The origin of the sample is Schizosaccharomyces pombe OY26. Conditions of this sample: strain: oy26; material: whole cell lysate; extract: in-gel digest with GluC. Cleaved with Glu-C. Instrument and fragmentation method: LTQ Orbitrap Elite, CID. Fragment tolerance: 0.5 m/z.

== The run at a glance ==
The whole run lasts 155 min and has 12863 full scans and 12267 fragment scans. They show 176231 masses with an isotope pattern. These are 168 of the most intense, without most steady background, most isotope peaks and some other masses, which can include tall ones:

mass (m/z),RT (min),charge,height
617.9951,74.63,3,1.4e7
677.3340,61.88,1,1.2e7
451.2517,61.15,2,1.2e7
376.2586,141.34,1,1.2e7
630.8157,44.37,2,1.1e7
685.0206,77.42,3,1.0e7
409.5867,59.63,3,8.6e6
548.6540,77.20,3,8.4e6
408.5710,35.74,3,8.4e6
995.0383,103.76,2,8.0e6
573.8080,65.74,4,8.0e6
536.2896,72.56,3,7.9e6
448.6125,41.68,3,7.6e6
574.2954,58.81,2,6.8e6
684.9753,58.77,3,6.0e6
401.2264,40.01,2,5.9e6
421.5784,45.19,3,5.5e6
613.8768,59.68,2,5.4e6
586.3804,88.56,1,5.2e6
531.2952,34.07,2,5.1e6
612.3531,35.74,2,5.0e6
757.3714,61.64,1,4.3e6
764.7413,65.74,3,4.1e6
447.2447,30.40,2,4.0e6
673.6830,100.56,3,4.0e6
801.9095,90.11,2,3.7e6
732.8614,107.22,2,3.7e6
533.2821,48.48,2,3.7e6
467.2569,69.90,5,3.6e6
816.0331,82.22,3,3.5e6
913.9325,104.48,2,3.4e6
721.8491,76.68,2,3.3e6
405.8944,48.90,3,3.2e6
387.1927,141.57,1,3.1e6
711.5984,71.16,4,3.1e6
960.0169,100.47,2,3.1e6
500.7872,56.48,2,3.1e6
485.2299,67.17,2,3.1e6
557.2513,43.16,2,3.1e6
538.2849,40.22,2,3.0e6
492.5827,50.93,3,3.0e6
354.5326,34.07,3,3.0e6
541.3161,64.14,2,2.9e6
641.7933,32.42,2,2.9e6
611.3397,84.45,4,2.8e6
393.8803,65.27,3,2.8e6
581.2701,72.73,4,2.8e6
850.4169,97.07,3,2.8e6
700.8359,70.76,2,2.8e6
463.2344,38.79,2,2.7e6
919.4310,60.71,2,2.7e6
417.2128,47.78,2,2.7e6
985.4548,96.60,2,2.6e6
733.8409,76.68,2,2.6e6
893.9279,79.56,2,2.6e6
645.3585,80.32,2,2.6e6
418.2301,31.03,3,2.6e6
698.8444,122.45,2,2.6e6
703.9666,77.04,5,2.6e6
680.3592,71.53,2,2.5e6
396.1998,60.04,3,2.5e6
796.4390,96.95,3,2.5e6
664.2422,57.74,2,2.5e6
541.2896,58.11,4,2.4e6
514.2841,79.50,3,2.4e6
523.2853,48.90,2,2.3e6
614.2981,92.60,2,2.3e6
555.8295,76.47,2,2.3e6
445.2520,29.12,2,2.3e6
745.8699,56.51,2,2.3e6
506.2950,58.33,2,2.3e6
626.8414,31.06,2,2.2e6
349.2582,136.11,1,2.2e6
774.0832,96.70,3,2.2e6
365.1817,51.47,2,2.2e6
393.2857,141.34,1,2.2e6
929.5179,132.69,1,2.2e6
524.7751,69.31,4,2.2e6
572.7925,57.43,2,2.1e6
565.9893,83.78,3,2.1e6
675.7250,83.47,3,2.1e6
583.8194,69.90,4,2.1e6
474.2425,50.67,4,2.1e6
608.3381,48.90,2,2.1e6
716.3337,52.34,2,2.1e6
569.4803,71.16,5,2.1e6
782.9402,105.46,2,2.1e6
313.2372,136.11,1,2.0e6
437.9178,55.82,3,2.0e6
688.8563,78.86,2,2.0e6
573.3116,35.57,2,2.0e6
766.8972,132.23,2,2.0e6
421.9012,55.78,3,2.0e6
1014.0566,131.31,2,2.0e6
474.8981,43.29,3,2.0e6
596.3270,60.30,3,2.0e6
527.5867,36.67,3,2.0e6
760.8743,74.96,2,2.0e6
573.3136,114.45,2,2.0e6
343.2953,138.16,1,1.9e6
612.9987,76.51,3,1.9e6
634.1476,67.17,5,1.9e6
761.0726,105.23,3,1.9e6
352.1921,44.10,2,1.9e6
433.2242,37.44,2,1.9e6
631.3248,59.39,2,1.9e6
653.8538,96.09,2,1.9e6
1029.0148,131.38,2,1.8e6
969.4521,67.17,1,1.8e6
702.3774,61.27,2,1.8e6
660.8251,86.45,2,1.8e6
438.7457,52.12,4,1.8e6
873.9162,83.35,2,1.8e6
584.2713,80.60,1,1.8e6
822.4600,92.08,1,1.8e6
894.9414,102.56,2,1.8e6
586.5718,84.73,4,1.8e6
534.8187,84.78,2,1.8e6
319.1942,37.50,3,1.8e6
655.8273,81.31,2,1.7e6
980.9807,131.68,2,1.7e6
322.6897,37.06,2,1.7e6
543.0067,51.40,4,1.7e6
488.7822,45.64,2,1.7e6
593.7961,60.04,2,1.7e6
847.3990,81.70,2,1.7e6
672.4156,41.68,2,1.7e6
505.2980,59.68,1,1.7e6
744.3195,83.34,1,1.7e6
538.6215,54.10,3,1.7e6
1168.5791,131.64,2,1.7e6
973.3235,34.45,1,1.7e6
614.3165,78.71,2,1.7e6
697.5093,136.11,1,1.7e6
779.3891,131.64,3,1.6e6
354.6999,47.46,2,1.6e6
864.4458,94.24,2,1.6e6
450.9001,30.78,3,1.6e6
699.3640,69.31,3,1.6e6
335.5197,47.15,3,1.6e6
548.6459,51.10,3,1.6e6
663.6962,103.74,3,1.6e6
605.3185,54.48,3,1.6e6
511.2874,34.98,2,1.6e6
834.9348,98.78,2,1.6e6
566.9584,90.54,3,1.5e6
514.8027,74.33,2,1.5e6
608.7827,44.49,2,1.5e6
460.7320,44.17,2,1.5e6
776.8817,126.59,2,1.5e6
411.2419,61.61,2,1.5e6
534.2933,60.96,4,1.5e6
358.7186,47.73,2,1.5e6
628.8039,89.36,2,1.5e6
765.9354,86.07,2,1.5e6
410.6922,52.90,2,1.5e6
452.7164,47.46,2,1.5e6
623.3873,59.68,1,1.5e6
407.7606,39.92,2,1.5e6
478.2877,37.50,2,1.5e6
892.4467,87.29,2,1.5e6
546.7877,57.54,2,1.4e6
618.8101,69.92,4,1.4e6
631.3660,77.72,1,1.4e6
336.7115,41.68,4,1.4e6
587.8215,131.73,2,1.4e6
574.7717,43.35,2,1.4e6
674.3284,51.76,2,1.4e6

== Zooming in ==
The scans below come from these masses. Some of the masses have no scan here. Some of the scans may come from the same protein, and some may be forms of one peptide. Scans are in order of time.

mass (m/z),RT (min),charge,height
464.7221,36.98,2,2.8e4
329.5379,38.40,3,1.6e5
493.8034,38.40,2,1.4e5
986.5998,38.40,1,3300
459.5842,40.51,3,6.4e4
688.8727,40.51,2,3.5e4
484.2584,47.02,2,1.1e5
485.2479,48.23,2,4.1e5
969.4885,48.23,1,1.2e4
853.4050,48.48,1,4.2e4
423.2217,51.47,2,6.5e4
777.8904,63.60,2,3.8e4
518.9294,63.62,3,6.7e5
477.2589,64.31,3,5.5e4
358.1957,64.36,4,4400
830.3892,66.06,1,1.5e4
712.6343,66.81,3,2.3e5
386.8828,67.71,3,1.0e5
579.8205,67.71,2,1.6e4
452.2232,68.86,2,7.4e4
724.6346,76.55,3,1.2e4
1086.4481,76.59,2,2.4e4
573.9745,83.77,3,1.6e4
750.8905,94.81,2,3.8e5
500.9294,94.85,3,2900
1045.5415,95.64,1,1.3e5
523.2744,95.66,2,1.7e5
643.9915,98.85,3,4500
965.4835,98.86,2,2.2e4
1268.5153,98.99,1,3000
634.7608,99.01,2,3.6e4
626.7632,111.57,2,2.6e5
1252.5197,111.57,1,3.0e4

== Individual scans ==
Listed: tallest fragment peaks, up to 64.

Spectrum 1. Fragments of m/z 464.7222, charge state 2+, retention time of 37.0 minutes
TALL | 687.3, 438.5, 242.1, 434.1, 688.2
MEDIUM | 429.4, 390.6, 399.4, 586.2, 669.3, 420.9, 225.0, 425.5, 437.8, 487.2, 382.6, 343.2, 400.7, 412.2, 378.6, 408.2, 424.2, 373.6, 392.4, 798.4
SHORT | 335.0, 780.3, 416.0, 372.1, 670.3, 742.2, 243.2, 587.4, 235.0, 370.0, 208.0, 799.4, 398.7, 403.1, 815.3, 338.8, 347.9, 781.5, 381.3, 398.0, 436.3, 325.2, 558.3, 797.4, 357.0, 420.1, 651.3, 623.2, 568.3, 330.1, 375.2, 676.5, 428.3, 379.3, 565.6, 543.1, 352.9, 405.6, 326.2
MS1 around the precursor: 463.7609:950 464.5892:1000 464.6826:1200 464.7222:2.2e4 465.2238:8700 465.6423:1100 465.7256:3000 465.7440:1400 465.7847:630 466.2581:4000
Rank 1: IQTVDHSE, probability 0.99
Explained peaks: 225.0 b2-NH3 | 235.0 y2 | 242.1 b2 | 325.2 b3-H2O | 343.2 b3 | 372.1 y3 | 399.4 y7-H2O++ | 424.2 b4-H2O | 487.2 y4 | 568.3 y5-H2O | 586.2 y5 | 587.4 y5 isotope | 669.3 y6-H2O | 670.3 y6-H2O isotope | 687.3 y6 | 688.2 y6 isotope | 797.4 y7-H2O | 798.4 y7-NH3 | 815.3 y7

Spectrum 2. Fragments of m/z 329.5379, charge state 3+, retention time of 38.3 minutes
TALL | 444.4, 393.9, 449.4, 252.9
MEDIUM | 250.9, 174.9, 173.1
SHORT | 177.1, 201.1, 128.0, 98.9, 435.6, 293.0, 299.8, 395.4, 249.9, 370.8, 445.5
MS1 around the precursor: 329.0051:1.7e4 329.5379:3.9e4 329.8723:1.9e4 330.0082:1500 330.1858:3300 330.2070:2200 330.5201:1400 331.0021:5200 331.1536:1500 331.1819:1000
Rank 1: VTARVIKAE, probability 0.90
Explained peaks: 173.1 a2 | 250.9 b7-H2O+++ | 393.9 y7++ | 444.4 y8++

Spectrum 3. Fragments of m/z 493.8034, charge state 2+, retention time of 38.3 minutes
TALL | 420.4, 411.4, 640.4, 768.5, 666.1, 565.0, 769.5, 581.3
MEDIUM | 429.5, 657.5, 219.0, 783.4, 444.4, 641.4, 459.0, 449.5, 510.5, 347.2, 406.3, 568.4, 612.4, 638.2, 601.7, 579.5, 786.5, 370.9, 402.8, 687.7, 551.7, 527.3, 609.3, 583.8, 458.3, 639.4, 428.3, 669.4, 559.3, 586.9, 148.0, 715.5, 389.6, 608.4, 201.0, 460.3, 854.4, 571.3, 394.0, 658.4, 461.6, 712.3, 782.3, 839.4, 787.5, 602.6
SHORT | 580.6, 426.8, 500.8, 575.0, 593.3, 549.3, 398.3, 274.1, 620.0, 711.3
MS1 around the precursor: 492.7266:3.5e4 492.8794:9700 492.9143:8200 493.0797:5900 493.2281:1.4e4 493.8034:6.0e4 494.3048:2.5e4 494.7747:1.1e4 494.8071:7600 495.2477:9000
Rank 1: VTARVIKAE, probability 0.99
Explained peaks: 148.0 y1 | 219.0 y2 | 347.2 y3 | 420.4 b8++ | 428.3 b4 | 444.4 y8++ | 460.3 y4 | 527.3 b5 | 559.3 y5 | 612.4 a6 | 640.4 b6 | 641.4 b6 isotope | 715.5 y6 | 768.5 b7 | 769.5 b7 isotope | 786.5 y7 | 787.5 y7 isotope | 839.4 b8

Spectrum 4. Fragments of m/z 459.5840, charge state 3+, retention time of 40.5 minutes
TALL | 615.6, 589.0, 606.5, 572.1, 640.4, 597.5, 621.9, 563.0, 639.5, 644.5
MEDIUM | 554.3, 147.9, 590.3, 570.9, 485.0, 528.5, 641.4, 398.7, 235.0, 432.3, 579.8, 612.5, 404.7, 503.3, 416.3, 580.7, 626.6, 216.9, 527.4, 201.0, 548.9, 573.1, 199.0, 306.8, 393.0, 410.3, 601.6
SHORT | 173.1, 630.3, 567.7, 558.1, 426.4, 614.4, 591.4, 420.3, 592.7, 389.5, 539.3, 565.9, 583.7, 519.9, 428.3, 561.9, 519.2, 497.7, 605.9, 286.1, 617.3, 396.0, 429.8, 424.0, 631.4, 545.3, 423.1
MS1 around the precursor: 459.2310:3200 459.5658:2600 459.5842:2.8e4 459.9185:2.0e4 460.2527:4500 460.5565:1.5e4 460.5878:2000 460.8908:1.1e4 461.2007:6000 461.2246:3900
Against scan 3, the neutral mass is about 390.14 Da heavier. Recurring here: scan 3's b4, b5, b6 and y1. Moved by the same mass, divided by the ion's charge: that scan's b8++ to 615.6 (b12++ here), y8++ to 639.5 (y12++ here).
Rank 1: VTARVIKAESSSE, probability 0.99
Explained peaks: 147.9 y1 | 173.1 a2 | 201.0 b2 | 235.0 y2 | 428.3 b4 | 485.0 b9++ | 527.4 b5 | 528.5 b10++ | 563.0 b11-H2O++ | 572.1 b11++ | 579.8 y11-H2O++ | 589.0 y11++ | 606.5 b12-H2O++ | 615.6 b12++ | 639.5 y12++ | 640.4 b6 | 641.4 b6 isotope

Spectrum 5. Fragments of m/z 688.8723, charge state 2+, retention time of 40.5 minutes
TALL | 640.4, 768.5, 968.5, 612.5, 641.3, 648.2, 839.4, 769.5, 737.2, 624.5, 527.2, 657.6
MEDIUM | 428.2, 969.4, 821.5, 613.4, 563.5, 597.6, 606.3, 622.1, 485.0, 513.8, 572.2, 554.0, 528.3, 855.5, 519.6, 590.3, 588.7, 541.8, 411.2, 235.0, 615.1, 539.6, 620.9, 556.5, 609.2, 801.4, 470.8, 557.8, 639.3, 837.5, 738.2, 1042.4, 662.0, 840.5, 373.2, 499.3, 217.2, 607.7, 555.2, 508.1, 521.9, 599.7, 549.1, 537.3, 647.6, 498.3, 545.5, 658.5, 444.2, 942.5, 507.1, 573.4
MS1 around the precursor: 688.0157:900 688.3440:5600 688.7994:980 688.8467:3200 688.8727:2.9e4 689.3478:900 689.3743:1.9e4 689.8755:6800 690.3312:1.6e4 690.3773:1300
Same neutral mass as scan 4, at another charge and at about the same time. Recurring here: scan 4's b4, b5, b6, y2, y11++ and y12++.
Rank 1: VTARVIKAESSSE, probability 0.99
Explained peaks: 235.0 y2 | 411.2 b4-NH3 | 428.2 b4 | 499.3 a5 | 527.2 b5 | 588.7 y11++ | 609.2 y6 | 639.3 y12++ | 640.4 b6 | 641.3 b6 isotope | 737.2 y7 | 738.2 y7 isotope | 768.5 b7 | 769.5 b7 isotope | 821.5 b8-H2O | 839.4 b8 | 840.5 b8 isotope | 968.5 b9 | 969.4 b9 isotope

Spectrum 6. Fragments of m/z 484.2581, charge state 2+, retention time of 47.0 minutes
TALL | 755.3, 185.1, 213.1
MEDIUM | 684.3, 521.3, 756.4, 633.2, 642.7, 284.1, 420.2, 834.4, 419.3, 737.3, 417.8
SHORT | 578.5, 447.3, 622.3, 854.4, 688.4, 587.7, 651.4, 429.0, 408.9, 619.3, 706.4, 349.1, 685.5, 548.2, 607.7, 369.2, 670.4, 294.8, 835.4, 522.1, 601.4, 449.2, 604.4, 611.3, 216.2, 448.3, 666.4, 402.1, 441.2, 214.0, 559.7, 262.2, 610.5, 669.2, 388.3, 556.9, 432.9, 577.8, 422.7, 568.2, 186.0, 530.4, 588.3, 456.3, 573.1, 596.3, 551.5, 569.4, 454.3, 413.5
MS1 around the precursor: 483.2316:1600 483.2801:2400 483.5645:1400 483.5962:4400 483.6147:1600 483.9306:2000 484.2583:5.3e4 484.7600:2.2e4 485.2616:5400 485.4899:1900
Rank 1: LVAYTASKD, probability 0.99
Explained peaks: 185.1 a2 | 213.1 b2 | 284.1 b3 | 349.1 y3 | 420.2 y4 | 447.3 b4 | 521.3 y5 | 522.1 y5 isotope | 548.2 b5 | 619.3 b6 | 684.3 y6 | 685.5 y6 isotope | 688.4 b7-H2O | 706.4 b7 | 737.3 y7-H2O | 755.3 y7 | 756.4 y7 isotope | 834.4 b8 | 835.4 b8 isotope | 854.4 y8

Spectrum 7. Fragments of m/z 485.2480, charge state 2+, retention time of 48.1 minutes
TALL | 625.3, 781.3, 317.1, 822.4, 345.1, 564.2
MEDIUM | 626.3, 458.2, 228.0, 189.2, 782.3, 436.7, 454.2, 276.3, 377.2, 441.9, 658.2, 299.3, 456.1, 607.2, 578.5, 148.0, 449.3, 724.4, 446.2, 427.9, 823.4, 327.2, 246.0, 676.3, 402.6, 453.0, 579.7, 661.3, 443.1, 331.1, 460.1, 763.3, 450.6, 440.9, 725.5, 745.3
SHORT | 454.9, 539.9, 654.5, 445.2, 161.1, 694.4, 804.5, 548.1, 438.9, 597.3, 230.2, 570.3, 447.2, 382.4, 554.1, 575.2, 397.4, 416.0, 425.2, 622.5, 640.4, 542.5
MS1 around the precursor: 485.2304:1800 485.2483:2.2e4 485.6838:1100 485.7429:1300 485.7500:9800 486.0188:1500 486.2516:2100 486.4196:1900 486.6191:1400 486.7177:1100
Rank 1: STGVFTTKE, probability 0.99
Explained peaks: 148.0 y1 | 161.1 a2 | 189.2 b2 | 228.0 b3-H2O | 246.0 b3 | 276.3 y2 | 327.2 b4-H2O | 345.1 b4 | 377.2 y3 | 441.9 y8++ | 575.2 b6-H2O | 607.2 y5-H2O | 625.3 y5 | 626.3 y5 isotope | 676.3 b7-H2O | 694.4 b7 | 724.4 y6 | 725.5 y6 isotope | 763.3 y7-H2O | 781.3 y7 | 782.3 y7 isotope | 804.5 b8-H2O | 822.4 b8 | 823.4 b8 isotope

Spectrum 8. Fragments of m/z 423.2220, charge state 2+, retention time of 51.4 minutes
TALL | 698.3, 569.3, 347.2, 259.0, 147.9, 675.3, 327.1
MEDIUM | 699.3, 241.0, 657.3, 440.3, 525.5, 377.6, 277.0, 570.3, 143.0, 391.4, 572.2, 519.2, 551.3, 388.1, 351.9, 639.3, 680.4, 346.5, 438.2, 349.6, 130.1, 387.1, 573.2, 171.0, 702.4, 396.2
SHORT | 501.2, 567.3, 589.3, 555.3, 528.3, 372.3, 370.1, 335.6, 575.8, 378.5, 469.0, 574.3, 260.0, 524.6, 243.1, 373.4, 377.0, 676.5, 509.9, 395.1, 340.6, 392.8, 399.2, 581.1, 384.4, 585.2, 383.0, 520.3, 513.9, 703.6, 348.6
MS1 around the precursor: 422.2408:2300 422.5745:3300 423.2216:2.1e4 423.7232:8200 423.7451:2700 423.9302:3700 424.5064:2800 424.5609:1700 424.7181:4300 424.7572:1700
Rank 1: GIRLEEE, probability 0.99
Explained peaks: 143.0 a2 | 147.9 y1 | 171.0 b2 | 259.0 y2-H2O | 277.0 y2 | 327.1 b3 | 388.1 y3-H2O | 440.3 b4 | 501.2 y4-H2O | 519.2 y4 | 520.3 y4 isotope | 551.3 b5-H2O | 569.3 b5 | 570.3 b5 isotope | 657.3 y5-H2O | 675.3 y5 | 680.4 b6-H2O | 698.3 b6 | 699.3 b6 isotope

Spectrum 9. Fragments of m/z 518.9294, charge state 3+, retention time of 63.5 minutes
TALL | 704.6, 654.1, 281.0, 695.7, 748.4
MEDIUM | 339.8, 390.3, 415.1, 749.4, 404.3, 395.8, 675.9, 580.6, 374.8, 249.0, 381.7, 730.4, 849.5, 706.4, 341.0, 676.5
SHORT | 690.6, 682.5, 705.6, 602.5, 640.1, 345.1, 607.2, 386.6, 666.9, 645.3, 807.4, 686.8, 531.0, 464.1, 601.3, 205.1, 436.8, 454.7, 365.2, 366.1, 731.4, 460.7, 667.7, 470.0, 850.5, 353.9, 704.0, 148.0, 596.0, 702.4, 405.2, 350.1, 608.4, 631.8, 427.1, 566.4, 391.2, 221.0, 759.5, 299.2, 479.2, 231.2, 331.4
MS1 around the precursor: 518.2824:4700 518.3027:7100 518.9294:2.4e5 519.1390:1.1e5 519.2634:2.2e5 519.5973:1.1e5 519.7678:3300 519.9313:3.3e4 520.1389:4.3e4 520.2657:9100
Rank 1: FGC(+57.02)NKVTPRVFTE, probability 0.99
Explained peaks: 148.0 y1 | 205.1 b2 | 249.0 y2 | 365.2 b3 | 374.8 y6++ | 404.3 b7++ | 479.2 b4 | 580.6 b10++ | 596.0 y10++ | 607.2 b5 | 654.1 b11++ | 675.9 y11++ | 704.6 y12++ or b12++ | 706.4 b6 | 748.4 y6 | 749.4 y6 isotope | 807.4 b7 | 849.5 y7 | 850.5 y7 isotope

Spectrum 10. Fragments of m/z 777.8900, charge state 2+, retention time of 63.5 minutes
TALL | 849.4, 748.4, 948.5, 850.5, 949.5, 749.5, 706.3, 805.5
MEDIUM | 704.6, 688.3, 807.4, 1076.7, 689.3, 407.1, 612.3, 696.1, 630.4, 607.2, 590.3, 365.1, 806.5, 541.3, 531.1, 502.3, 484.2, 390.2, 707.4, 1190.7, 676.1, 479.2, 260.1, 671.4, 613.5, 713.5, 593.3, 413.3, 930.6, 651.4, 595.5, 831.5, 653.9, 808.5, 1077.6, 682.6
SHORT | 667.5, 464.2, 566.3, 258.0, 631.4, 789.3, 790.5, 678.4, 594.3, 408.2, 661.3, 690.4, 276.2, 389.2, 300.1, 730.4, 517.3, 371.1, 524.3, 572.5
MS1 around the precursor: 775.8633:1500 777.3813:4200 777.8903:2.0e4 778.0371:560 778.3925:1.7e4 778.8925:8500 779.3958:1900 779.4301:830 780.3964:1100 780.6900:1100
Same neutral mass as scan 9, at another charge and at about the same time. The peaks in common include scan 9's b3, b4, b5, b6, b7, y6 and y7.
Rank 1: FGC(+57.02)NKVTPRVFTE, probability 0.99
Explained peaks: 365.1 b3 | 479.2 b4 | 590.3 b5-NH3 | 607.2 b5 | 651.4 y5 | 678.4 a6 | 688.3 b6-H2O | 704.6 y12++ or b12++ | 706.3 b6 | 707.4 b6 isotope | 730.4 y6-H2O | 748.4 y6 | 749.5 y6 isotope | 789.3 b7-H2O | 807.4 b7 | 808.5 b7 isotope | 831.5 y7-H2O | 849.4 y7 | 850.5 y7 isotope | 948.5 y8 | 949.5 y8 isotope | 1076.7 y9 | 1077.6 y9 isotope | 1190.7 y10

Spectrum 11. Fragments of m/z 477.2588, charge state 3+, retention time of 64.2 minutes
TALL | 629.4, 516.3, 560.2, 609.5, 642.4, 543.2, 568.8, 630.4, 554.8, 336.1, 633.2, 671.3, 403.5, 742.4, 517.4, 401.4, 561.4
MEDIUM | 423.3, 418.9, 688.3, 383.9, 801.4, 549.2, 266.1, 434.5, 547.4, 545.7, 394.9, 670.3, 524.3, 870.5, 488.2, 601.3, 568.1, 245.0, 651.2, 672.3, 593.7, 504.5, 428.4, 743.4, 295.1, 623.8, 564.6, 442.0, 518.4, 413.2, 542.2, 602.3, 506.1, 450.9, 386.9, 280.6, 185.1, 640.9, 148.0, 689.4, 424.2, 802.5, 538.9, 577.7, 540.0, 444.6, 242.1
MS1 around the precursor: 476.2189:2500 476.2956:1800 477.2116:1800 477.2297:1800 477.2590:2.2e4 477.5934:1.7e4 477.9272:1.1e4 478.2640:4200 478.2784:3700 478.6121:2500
Rank 1: RDMLILQHKFE, probability 0.99
Explained peaks: 148.0 y1 | 280.6 y4++ | 295.1 y2 | 401.4 y6++ | 423.3 y3 | 424.2 y3 isotope | 488.2 a4 | 504.5 b8++ | 516.3 b4 | 517.4 b4 isotope | 542.2 y4-H2O | 543.2 y4-NH3 | 560.2 y4 | 568.8 b9++ | 629.4 b5 | 630.4 b5 isotope | 670.3 y5-H2O | 671.3 y5-NH3 | 672.3 y5-NH3 isotope | 688.3 y5 | 689.4 y5 isotope | 742.4 b6 | 743.4 b6 isotope | 801.4 y6 | 802.5 y6 isotope | 870.5 b7

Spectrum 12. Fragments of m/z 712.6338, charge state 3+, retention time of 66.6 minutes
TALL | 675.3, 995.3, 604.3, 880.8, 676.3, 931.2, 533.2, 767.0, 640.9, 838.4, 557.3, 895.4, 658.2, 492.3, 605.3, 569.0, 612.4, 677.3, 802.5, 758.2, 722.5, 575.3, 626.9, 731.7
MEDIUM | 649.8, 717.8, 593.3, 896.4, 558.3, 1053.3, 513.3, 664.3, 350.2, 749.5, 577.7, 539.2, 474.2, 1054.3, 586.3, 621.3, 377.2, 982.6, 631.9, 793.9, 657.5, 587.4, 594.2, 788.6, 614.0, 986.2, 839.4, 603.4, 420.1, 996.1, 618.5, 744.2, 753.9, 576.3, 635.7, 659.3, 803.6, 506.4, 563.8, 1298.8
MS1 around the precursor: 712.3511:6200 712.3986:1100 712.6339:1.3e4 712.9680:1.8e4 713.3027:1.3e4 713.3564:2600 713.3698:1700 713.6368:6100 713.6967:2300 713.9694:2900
Rank 1: WC(+57.02)GHSDFYTSGYAARTQE, probability 0.99
Explained peaks: 377.2 y3 | 533.2 y4 | 577.7 b9++ | 586.3 y5-H2O | 604.3 y5 | 605.3 y5 isotope | 612.4 b10-H2O++ | 640.9 b11-H2O++ | 649.8 b11++ | 675.3 y6 | 722.5 b12-H2O++ | 767.0 b13++ | 802.5 b14++ | 838.4 y7 | 839.4 y7 isotope | 880.8 b15++ | 895.4 y8 | 896.4 y8 isotope | 931.2 b16++ | 982.6 y9 | 995.3 b17++ | 1053.3 b8 | 1054.3 b8 isotope

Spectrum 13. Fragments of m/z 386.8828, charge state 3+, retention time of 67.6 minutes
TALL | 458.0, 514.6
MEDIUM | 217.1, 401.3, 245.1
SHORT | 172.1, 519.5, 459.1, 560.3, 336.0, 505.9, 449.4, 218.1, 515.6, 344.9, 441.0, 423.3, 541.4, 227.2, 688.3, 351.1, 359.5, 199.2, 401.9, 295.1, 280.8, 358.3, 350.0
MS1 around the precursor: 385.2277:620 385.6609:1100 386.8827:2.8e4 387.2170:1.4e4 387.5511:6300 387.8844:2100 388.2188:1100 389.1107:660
Against scan 11, this peptide measures about 271.13 Da lighter. The peaks in common include scan 11's y3, y4, y5 and y6++. Shifted by that mass: scan 11's b4 to 245.1 (b2 here).
Rank 1: MLILQHKFE, probability 0.99
Explained peaks: 217.1 a2 | 245.1 b2 | 344.9 y5++ | 401.3 y6++ | 423.3 y3 | 458.0 y7++ | 514.6 y8++ | 560.3 y4 | 688.3 y5

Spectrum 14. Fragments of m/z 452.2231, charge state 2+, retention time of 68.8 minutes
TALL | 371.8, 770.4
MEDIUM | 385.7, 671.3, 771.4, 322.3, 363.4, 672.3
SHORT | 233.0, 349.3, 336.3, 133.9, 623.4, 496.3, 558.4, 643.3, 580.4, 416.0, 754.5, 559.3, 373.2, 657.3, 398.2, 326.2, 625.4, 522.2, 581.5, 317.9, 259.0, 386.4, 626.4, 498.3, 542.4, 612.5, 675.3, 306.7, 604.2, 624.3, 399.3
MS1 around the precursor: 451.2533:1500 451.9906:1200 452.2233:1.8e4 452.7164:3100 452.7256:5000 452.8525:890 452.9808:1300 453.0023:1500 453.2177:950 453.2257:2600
Rank 1: FIHC(+57.02)LVD, probability 0.99
Explained peaks: 133.9 y1 | 233.0 y2 | 322.3 y5++ | 336.3 b5++ | 385.7 b6++ | 671.3 b5 | 672.3 b5 isotope | 770.4 b6 | 771.4 b6 isotope

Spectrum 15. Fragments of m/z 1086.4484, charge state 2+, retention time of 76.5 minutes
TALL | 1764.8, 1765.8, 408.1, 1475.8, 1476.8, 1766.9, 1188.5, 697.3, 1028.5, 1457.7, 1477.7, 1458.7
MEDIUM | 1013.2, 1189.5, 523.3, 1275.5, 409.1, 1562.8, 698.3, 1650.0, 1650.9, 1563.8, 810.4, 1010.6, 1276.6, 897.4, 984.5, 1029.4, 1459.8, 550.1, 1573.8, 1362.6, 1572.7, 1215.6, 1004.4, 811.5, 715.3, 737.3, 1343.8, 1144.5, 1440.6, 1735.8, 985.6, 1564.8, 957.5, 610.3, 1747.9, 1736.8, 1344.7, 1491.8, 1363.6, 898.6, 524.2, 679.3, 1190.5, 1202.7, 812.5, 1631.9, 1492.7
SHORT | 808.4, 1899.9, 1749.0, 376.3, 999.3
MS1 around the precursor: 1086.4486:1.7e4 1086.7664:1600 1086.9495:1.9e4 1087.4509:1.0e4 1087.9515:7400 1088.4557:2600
Rank 1: LC(+57.02)YYDNKAC(+57.02)SSISSDPYE, probability 0.99
Explained peaks: 408.1 y3 | 409.1 y3 isotope | 523.3 y4 | 524.2 y4 isotope | 610.3 y5 | 679.3 y6-H2O | 697.3 y6 | 698.3 y6 isotope | 715.3 b5 | 810.4 y7 | 811.5 y7 isotope | 897.4 y8 | 957.5 b7 | 984.5 y9 | 985.6 y9 isotope | 1010.6 b8-H2O | 1013.2 b17++ | 1028.5 b8 | 1029.4 b8 isotope | 1144.5 y10 | 1188.5 b9 | 1189.5 b9 isotope | 1215.6 y11 | 1275.5 b10 | 1276.6 b10 isotope | 1362.6 b11 | 1363.6 b11 isotope | 1440.6 y13-NH3 | 1457.7 y13 | 1475.8 b12 | 1476.8 b12 isotope | 1562.8 b13 | 1563.8 b13 isotope | 1572.7 y14 | 1573.8 y14 isotope | 1735.8 y15 | 1747.9 b15-NH3 | 1749.0 b15-NH3 isotope | 1764.8 b15 | 1765.8 b15 isotope

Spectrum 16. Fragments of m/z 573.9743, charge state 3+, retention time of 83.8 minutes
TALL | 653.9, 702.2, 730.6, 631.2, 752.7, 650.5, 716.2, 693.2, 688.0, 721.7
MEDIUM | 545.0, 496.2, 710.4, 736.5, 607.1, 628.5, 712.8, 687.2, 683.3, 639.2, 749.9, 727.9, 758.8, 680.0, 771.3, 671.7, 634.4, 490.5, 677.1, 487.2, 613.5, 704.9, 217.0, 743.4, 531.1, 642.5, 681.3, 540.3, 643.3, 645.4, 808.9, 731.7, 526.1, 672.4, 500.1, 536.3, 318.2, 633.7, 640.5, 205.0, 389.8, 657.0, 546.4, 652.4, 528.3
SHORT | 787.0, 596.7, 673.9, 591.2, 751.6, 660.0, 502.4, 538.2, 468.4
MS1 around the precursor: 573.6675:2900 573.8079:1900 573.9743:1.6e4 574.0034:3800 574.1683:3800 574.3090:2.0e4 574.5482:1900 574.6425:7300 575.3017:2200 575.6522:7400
Rank 1: none found

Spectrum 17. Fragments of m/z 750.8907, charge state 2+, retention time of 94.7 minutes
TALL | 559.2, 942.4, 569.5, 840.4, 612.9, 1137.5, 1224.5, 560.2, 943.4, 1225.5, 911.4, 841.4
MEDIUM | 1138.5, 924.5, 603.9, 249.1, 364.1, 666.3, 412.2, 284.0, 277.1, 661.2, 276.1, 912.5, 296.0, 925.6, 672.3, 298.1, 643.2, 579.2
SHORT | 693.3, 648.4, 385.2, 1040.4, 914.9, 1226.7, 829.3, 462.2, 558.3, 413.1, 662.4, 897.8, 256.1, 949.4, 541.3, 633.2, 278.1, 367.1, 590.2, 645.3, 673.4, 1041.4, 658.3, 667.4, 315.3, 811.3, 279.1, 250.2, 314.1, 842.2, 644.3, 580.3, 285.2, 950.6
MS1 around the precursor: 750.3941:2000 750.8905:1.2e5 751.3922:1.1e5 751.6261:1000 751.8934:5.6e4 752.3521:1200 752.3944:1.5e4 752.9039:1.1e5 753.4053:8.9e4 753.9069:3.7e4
Rank 1: YLSPEAPALPWKE, probability 0.99
Explained peaks: 249.1 a2 | 276.1 y2 | 277.1 b2 | 364.1 b3 | 462.2 y3 | 541.3 y4-H2O | 559.2 y4 | 560.2 y4 isotope | 569.5 y10++ | 590.2 b5 | 603.9 y11-H2O++ | 612.9 y11++ | 643.2 b6-H2O | 644.3 b6-H2O isotope | 661.2 b6 | 672.3 y5 | 673.4 y5 isotope | 811.3 b8-H2O | 829.3 b8 | 840.4 y7 | 841.4 y7 isotope | 911.4 y8 | 912.5 y8 isotope | 924.5 b9-H2O | 925.6 b9-H2O isotope | 942.4 b9 | 943.4 b9 isotope | 1040.4 y9 | 1041.4 y9 isotope | 1137.5 y10 | 1138.5 y10 isotope | 1224.5 y11

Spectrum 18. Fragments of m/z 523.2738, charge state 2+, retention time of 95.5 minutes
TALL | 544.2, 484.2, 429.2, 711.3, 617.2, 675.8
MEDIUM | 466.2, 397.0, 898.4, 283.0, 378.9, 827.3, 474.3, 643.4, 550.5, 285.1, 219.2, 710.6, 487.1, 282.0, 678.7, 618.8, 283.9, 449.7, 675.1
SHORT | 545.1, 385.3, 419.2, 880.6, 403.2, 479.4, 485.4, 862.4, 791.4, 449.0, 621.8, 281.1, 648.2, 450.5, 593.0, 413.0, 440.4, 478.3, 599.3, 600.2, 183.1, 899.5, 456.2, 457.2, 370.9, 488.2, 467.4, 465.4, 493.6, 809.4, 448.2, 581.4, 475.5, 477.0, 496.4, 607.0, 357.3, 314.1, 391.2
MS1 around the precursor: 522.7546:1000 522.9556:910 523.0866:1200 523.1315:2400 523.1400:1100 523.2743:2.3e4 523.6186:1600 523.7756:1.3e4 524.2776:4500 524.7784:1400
Rank 1: TSTIVDPLAE, probability 0.99
Explained peaks: 314.1 y3-H2O | 403.2 b4 | 429.2 y4 | 474.3 a5 | 484.2 b5-H2O | 485.4 b5-H2O isotope | 544.2 y5 | 545.1 y5 isotope | 599.3 b6-H2O | 617.2 b6 | 643.4 y6 | 809.4 b8-H2O | 827.3 b8 | 898.4 b9 | 899.5 b9 isotope

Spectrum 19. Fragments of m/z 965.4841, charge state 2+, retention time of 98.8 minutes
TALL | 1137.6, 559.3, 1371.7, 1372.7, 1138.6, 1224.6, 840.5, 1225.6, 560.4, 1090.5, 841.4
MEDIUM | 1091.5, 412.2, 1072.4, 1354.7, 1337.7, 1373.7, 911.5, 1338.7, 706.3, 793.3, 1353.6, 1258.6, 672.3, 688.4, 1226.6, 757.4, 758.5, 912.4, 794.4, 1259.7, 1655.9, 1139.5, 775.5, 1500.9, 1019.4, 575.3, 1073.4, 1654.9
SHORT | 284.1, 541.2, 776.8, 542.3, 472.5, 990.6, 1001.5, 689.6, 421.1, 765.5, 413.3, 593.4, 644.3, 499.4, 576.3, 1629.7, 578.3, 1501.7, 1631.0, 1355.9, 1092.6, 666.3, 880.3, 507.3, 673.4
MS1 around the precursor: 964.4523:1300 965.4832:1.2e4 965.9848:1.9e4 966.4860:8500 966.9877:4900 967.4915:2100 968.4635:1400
Compared with scan 17, the neutral mass is about 429.19 Da heavier. Shared peaks include scan 17's y4, y5, y7, y8, y10 and y11. Moved by the same mass: that scan's b2 to 706.3 (b6 here), b3 to 793.3 (b7 here), b5 to 1019.4 (b9 here), b6 to 1090.5 (b10 here), b8 to 1258.6 (b12 here).
Rank 1: TAQEYLSPEAPALPWKE, probability 0.99
Explained peaks: 284.1 b3-NH3 | 412.2 b4-H2O | 541.2 y4-H2O | 559.3 y4 | 560.4 y4 isotope | 575.3 b5-H2O | 593.4 b5 | 672.3 y5 | 673.4 y5 isotope | 688.4 b6-H2O | 706.3 b6 | 765.5 a7 | 775.5 b7-H2O | 793.3 b7 | 794.4 b7 isotope | 840.5 y7 | 841.4 y7 isotope | 911.5 y8 | 912.4 y8 isotope | 1001.5 b9-H2O | 1019.4 b9 | 1072.4 b10-H2O | 1090.5 b10 | 1091.5 b10 isotope | 1137.6 y10 | 1138.6 y10 isotope | 1224.6 y11 | 1225.6 y11 isotope | 1258.6 b12 | 1259.7 b12 isotope | 1337.7 y12 | 1338.7 y12 isotope | 1353.6 b13-H2O | 1354.7 b13-NH3 | 1371.7 b13 | 1372.7 b13 isotope | 1629.7 y14 | 1654.9 b15 | 1655.9 b15 isotope

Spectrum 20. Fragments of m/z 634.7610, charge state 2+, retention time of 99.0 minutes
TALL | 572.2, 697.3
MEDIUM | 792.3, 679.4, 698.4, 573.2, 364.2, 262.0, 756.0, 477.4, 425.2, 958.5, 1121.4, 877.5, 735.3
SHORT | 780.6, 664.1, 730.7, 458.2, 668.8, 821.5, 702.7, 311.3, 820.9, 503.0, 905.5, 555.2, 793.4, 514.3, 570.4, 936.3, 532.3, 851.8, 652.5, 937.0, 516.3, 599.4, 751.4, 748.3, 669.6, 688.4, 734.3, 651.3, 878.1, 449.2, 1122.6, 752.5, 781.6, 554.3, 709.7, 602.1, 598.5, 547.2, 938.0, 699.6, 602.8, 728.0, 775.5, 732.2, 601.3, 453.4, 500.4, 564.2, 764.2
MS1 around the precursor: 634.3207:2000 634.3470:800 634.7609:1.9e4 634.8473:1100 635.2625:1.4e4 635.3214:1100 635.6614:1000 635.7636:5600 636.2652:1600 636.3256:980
Rank 1: TDFLGYNM(+15.99)YE, probability 0.99
Explained peaks: 311.3 y2 | 364.2 b3 | 449.2 a4 | 458.2 y3 | 516.3 b5-H2O | 555.2 y4-NH3 | 572.2 y4 | 573.2 y4 isotope | 679.4 b6-H2O | 697.3 b6 | 698.4 b6 isotope | 735.3 y5 | 792.3 y6 | 905.5 y7 | 958.5 b8 | 1121.4 b9 | 1122.6 b9 isotope

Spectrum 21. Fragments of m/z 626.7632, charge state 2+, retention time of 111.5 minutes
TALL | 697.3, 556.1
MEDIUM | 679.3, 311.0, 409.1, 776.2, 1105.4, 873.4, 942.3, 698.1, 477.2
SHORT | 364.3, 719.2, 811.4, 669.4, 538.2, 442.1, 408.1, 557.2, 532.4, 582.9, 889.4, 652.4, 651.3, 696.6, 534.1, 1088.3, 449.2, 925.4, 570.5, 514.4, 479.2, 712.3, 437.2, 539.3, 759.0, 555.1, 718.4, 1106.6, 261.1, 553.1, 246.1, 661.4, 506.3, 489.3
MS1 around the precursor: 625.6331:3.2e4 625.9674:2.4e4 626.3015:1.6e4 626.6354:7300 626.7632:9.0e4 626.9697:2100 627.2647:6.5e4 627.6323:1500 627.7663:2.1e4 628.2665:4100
Relative to scan 20, the neutral mass is about 16.00 Da lighter. The peaks in common include scan 20's b3, b6 and y2. Moved by the same mass: scan 20's b8 to 942.3, b9 to 1105.4, y3 to 442.1, y4 to 556.1, y5 to 719.2.
Rank 1: TDFLGYNMYE, probability 0.99
Explained peaks: 311.0 y2 | 364.3 b3 | 442.1 y3 | 477.2 b4 | 538.2 y4-H2O | 539.3 y4-H2O isotope | 556.1 y4 | 557.2 y4 isotope | 669.4 a6 | 679.3 b6-H2O | 697.3 b6 | 698.1 b6 isotope | 719.2 y5 | 776.2 y6 | 811.4 b7 | 889.4 y7 | 942.3 b8 | 1105.4 b9

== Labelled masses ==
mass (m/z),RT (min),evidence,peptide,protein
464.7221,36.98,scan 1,IQTVDHSE,SPAC4F10.09c
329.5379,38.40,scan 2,VTARVIKAE,lys9
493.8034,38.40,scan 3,VTARVIKAE,lys9
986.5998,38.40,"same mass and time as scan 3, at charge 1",VTARVIKAE,lys9
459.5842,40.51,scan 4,VTARVIKAESSSE,lys9
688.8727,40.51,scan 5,VTARVIKAESSSE,lys9
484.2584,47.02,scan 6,LVAYTASKD,gpd3
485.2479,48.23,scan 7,STGVFTTKE,gpd3
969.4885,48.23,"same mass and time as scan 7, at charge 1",STGVFTTKE,gpd3
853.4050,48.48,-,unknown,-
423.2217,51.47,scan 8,GIRLEEE,lys9
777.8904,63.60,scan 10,FGC(+57.02)NKVTPRVFTE,gas2
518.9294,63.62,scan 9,FGC(+57.02)NKVTPRVFTE,gas2
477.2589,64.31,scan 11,RDMLILQHKFE,lys9
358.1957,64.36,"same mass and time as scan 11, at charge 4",RDMLILQHKFE,lys9
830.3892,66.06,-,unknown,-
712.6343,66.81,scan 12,WC(+57.02)GHSDFYTSGYAARTQE,gas2
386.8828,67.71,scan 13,MLILQHKFE,lys9
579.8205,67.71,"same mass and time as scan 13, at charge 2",MLILQHKFE,lys9
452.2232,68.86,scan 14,FIHC(+57.02)LVD,lys9
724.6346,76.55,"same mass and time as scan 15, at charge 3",LC(+57.02)YYDNKAC(+57.02)SSISSDPYE,gas2
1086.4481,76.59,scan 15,LC(+57.02)YYDNKAC(+57.02)SSISSDPYE,gas2
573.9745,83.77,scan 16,unknown,-
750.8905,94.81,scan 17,YLSPEAPALPWKE,lys9
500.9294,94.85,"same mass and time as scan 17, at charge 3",YLSPEAPALPWKE,lys9
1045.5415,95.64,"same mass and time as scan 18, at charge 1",TSTIVDPLAE,gas2
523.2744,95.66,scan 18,TSTIVDPLAE,gas2
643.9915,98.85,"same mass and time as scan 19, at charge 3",TAQEYLSPEAPALPWKE,lys9
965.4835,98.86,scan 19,TAQEYLSPEAPALPWKE,lys9
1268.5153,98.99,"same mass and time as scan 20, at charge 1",TDFLGYNM(+15.99)YE,gas2
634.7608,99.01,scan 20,TDFLGYNM(+15.99)YE,gas2
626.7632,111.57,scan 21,TDFLGYNMYE,gas2
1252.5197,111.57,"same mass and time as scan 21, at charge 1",TDFLGYNMYE,gas2

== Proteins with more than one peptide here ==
- Scans 2, 3, 4, 5, 8, 11, 13, 14, 17 and 19: 8 peptides of Saccharopine dehydrogenase [NADP(+), L-glutamate-forming] (lys9, O59711). These scans cover residues 253-259, 266-295, 357-367 and 439-445 of its 450 residues.
- Scans 6 and 7: 2 peptides of Glyceraldehyde-3-phosphate dehydrogenase 2 (gpd3, O43026). These scans cover residues 98-106 and 327-335 of its 335 residues.
- Scans 9, 10, 12, 15, 18, 20 and 21: 5 peptides of 1,3-beta-glucanosyltransferase gas2 (gas2, Q9USU5). These scans cover residues 54-63, 224-251, 264-276 and 401-418 of its 459 residues.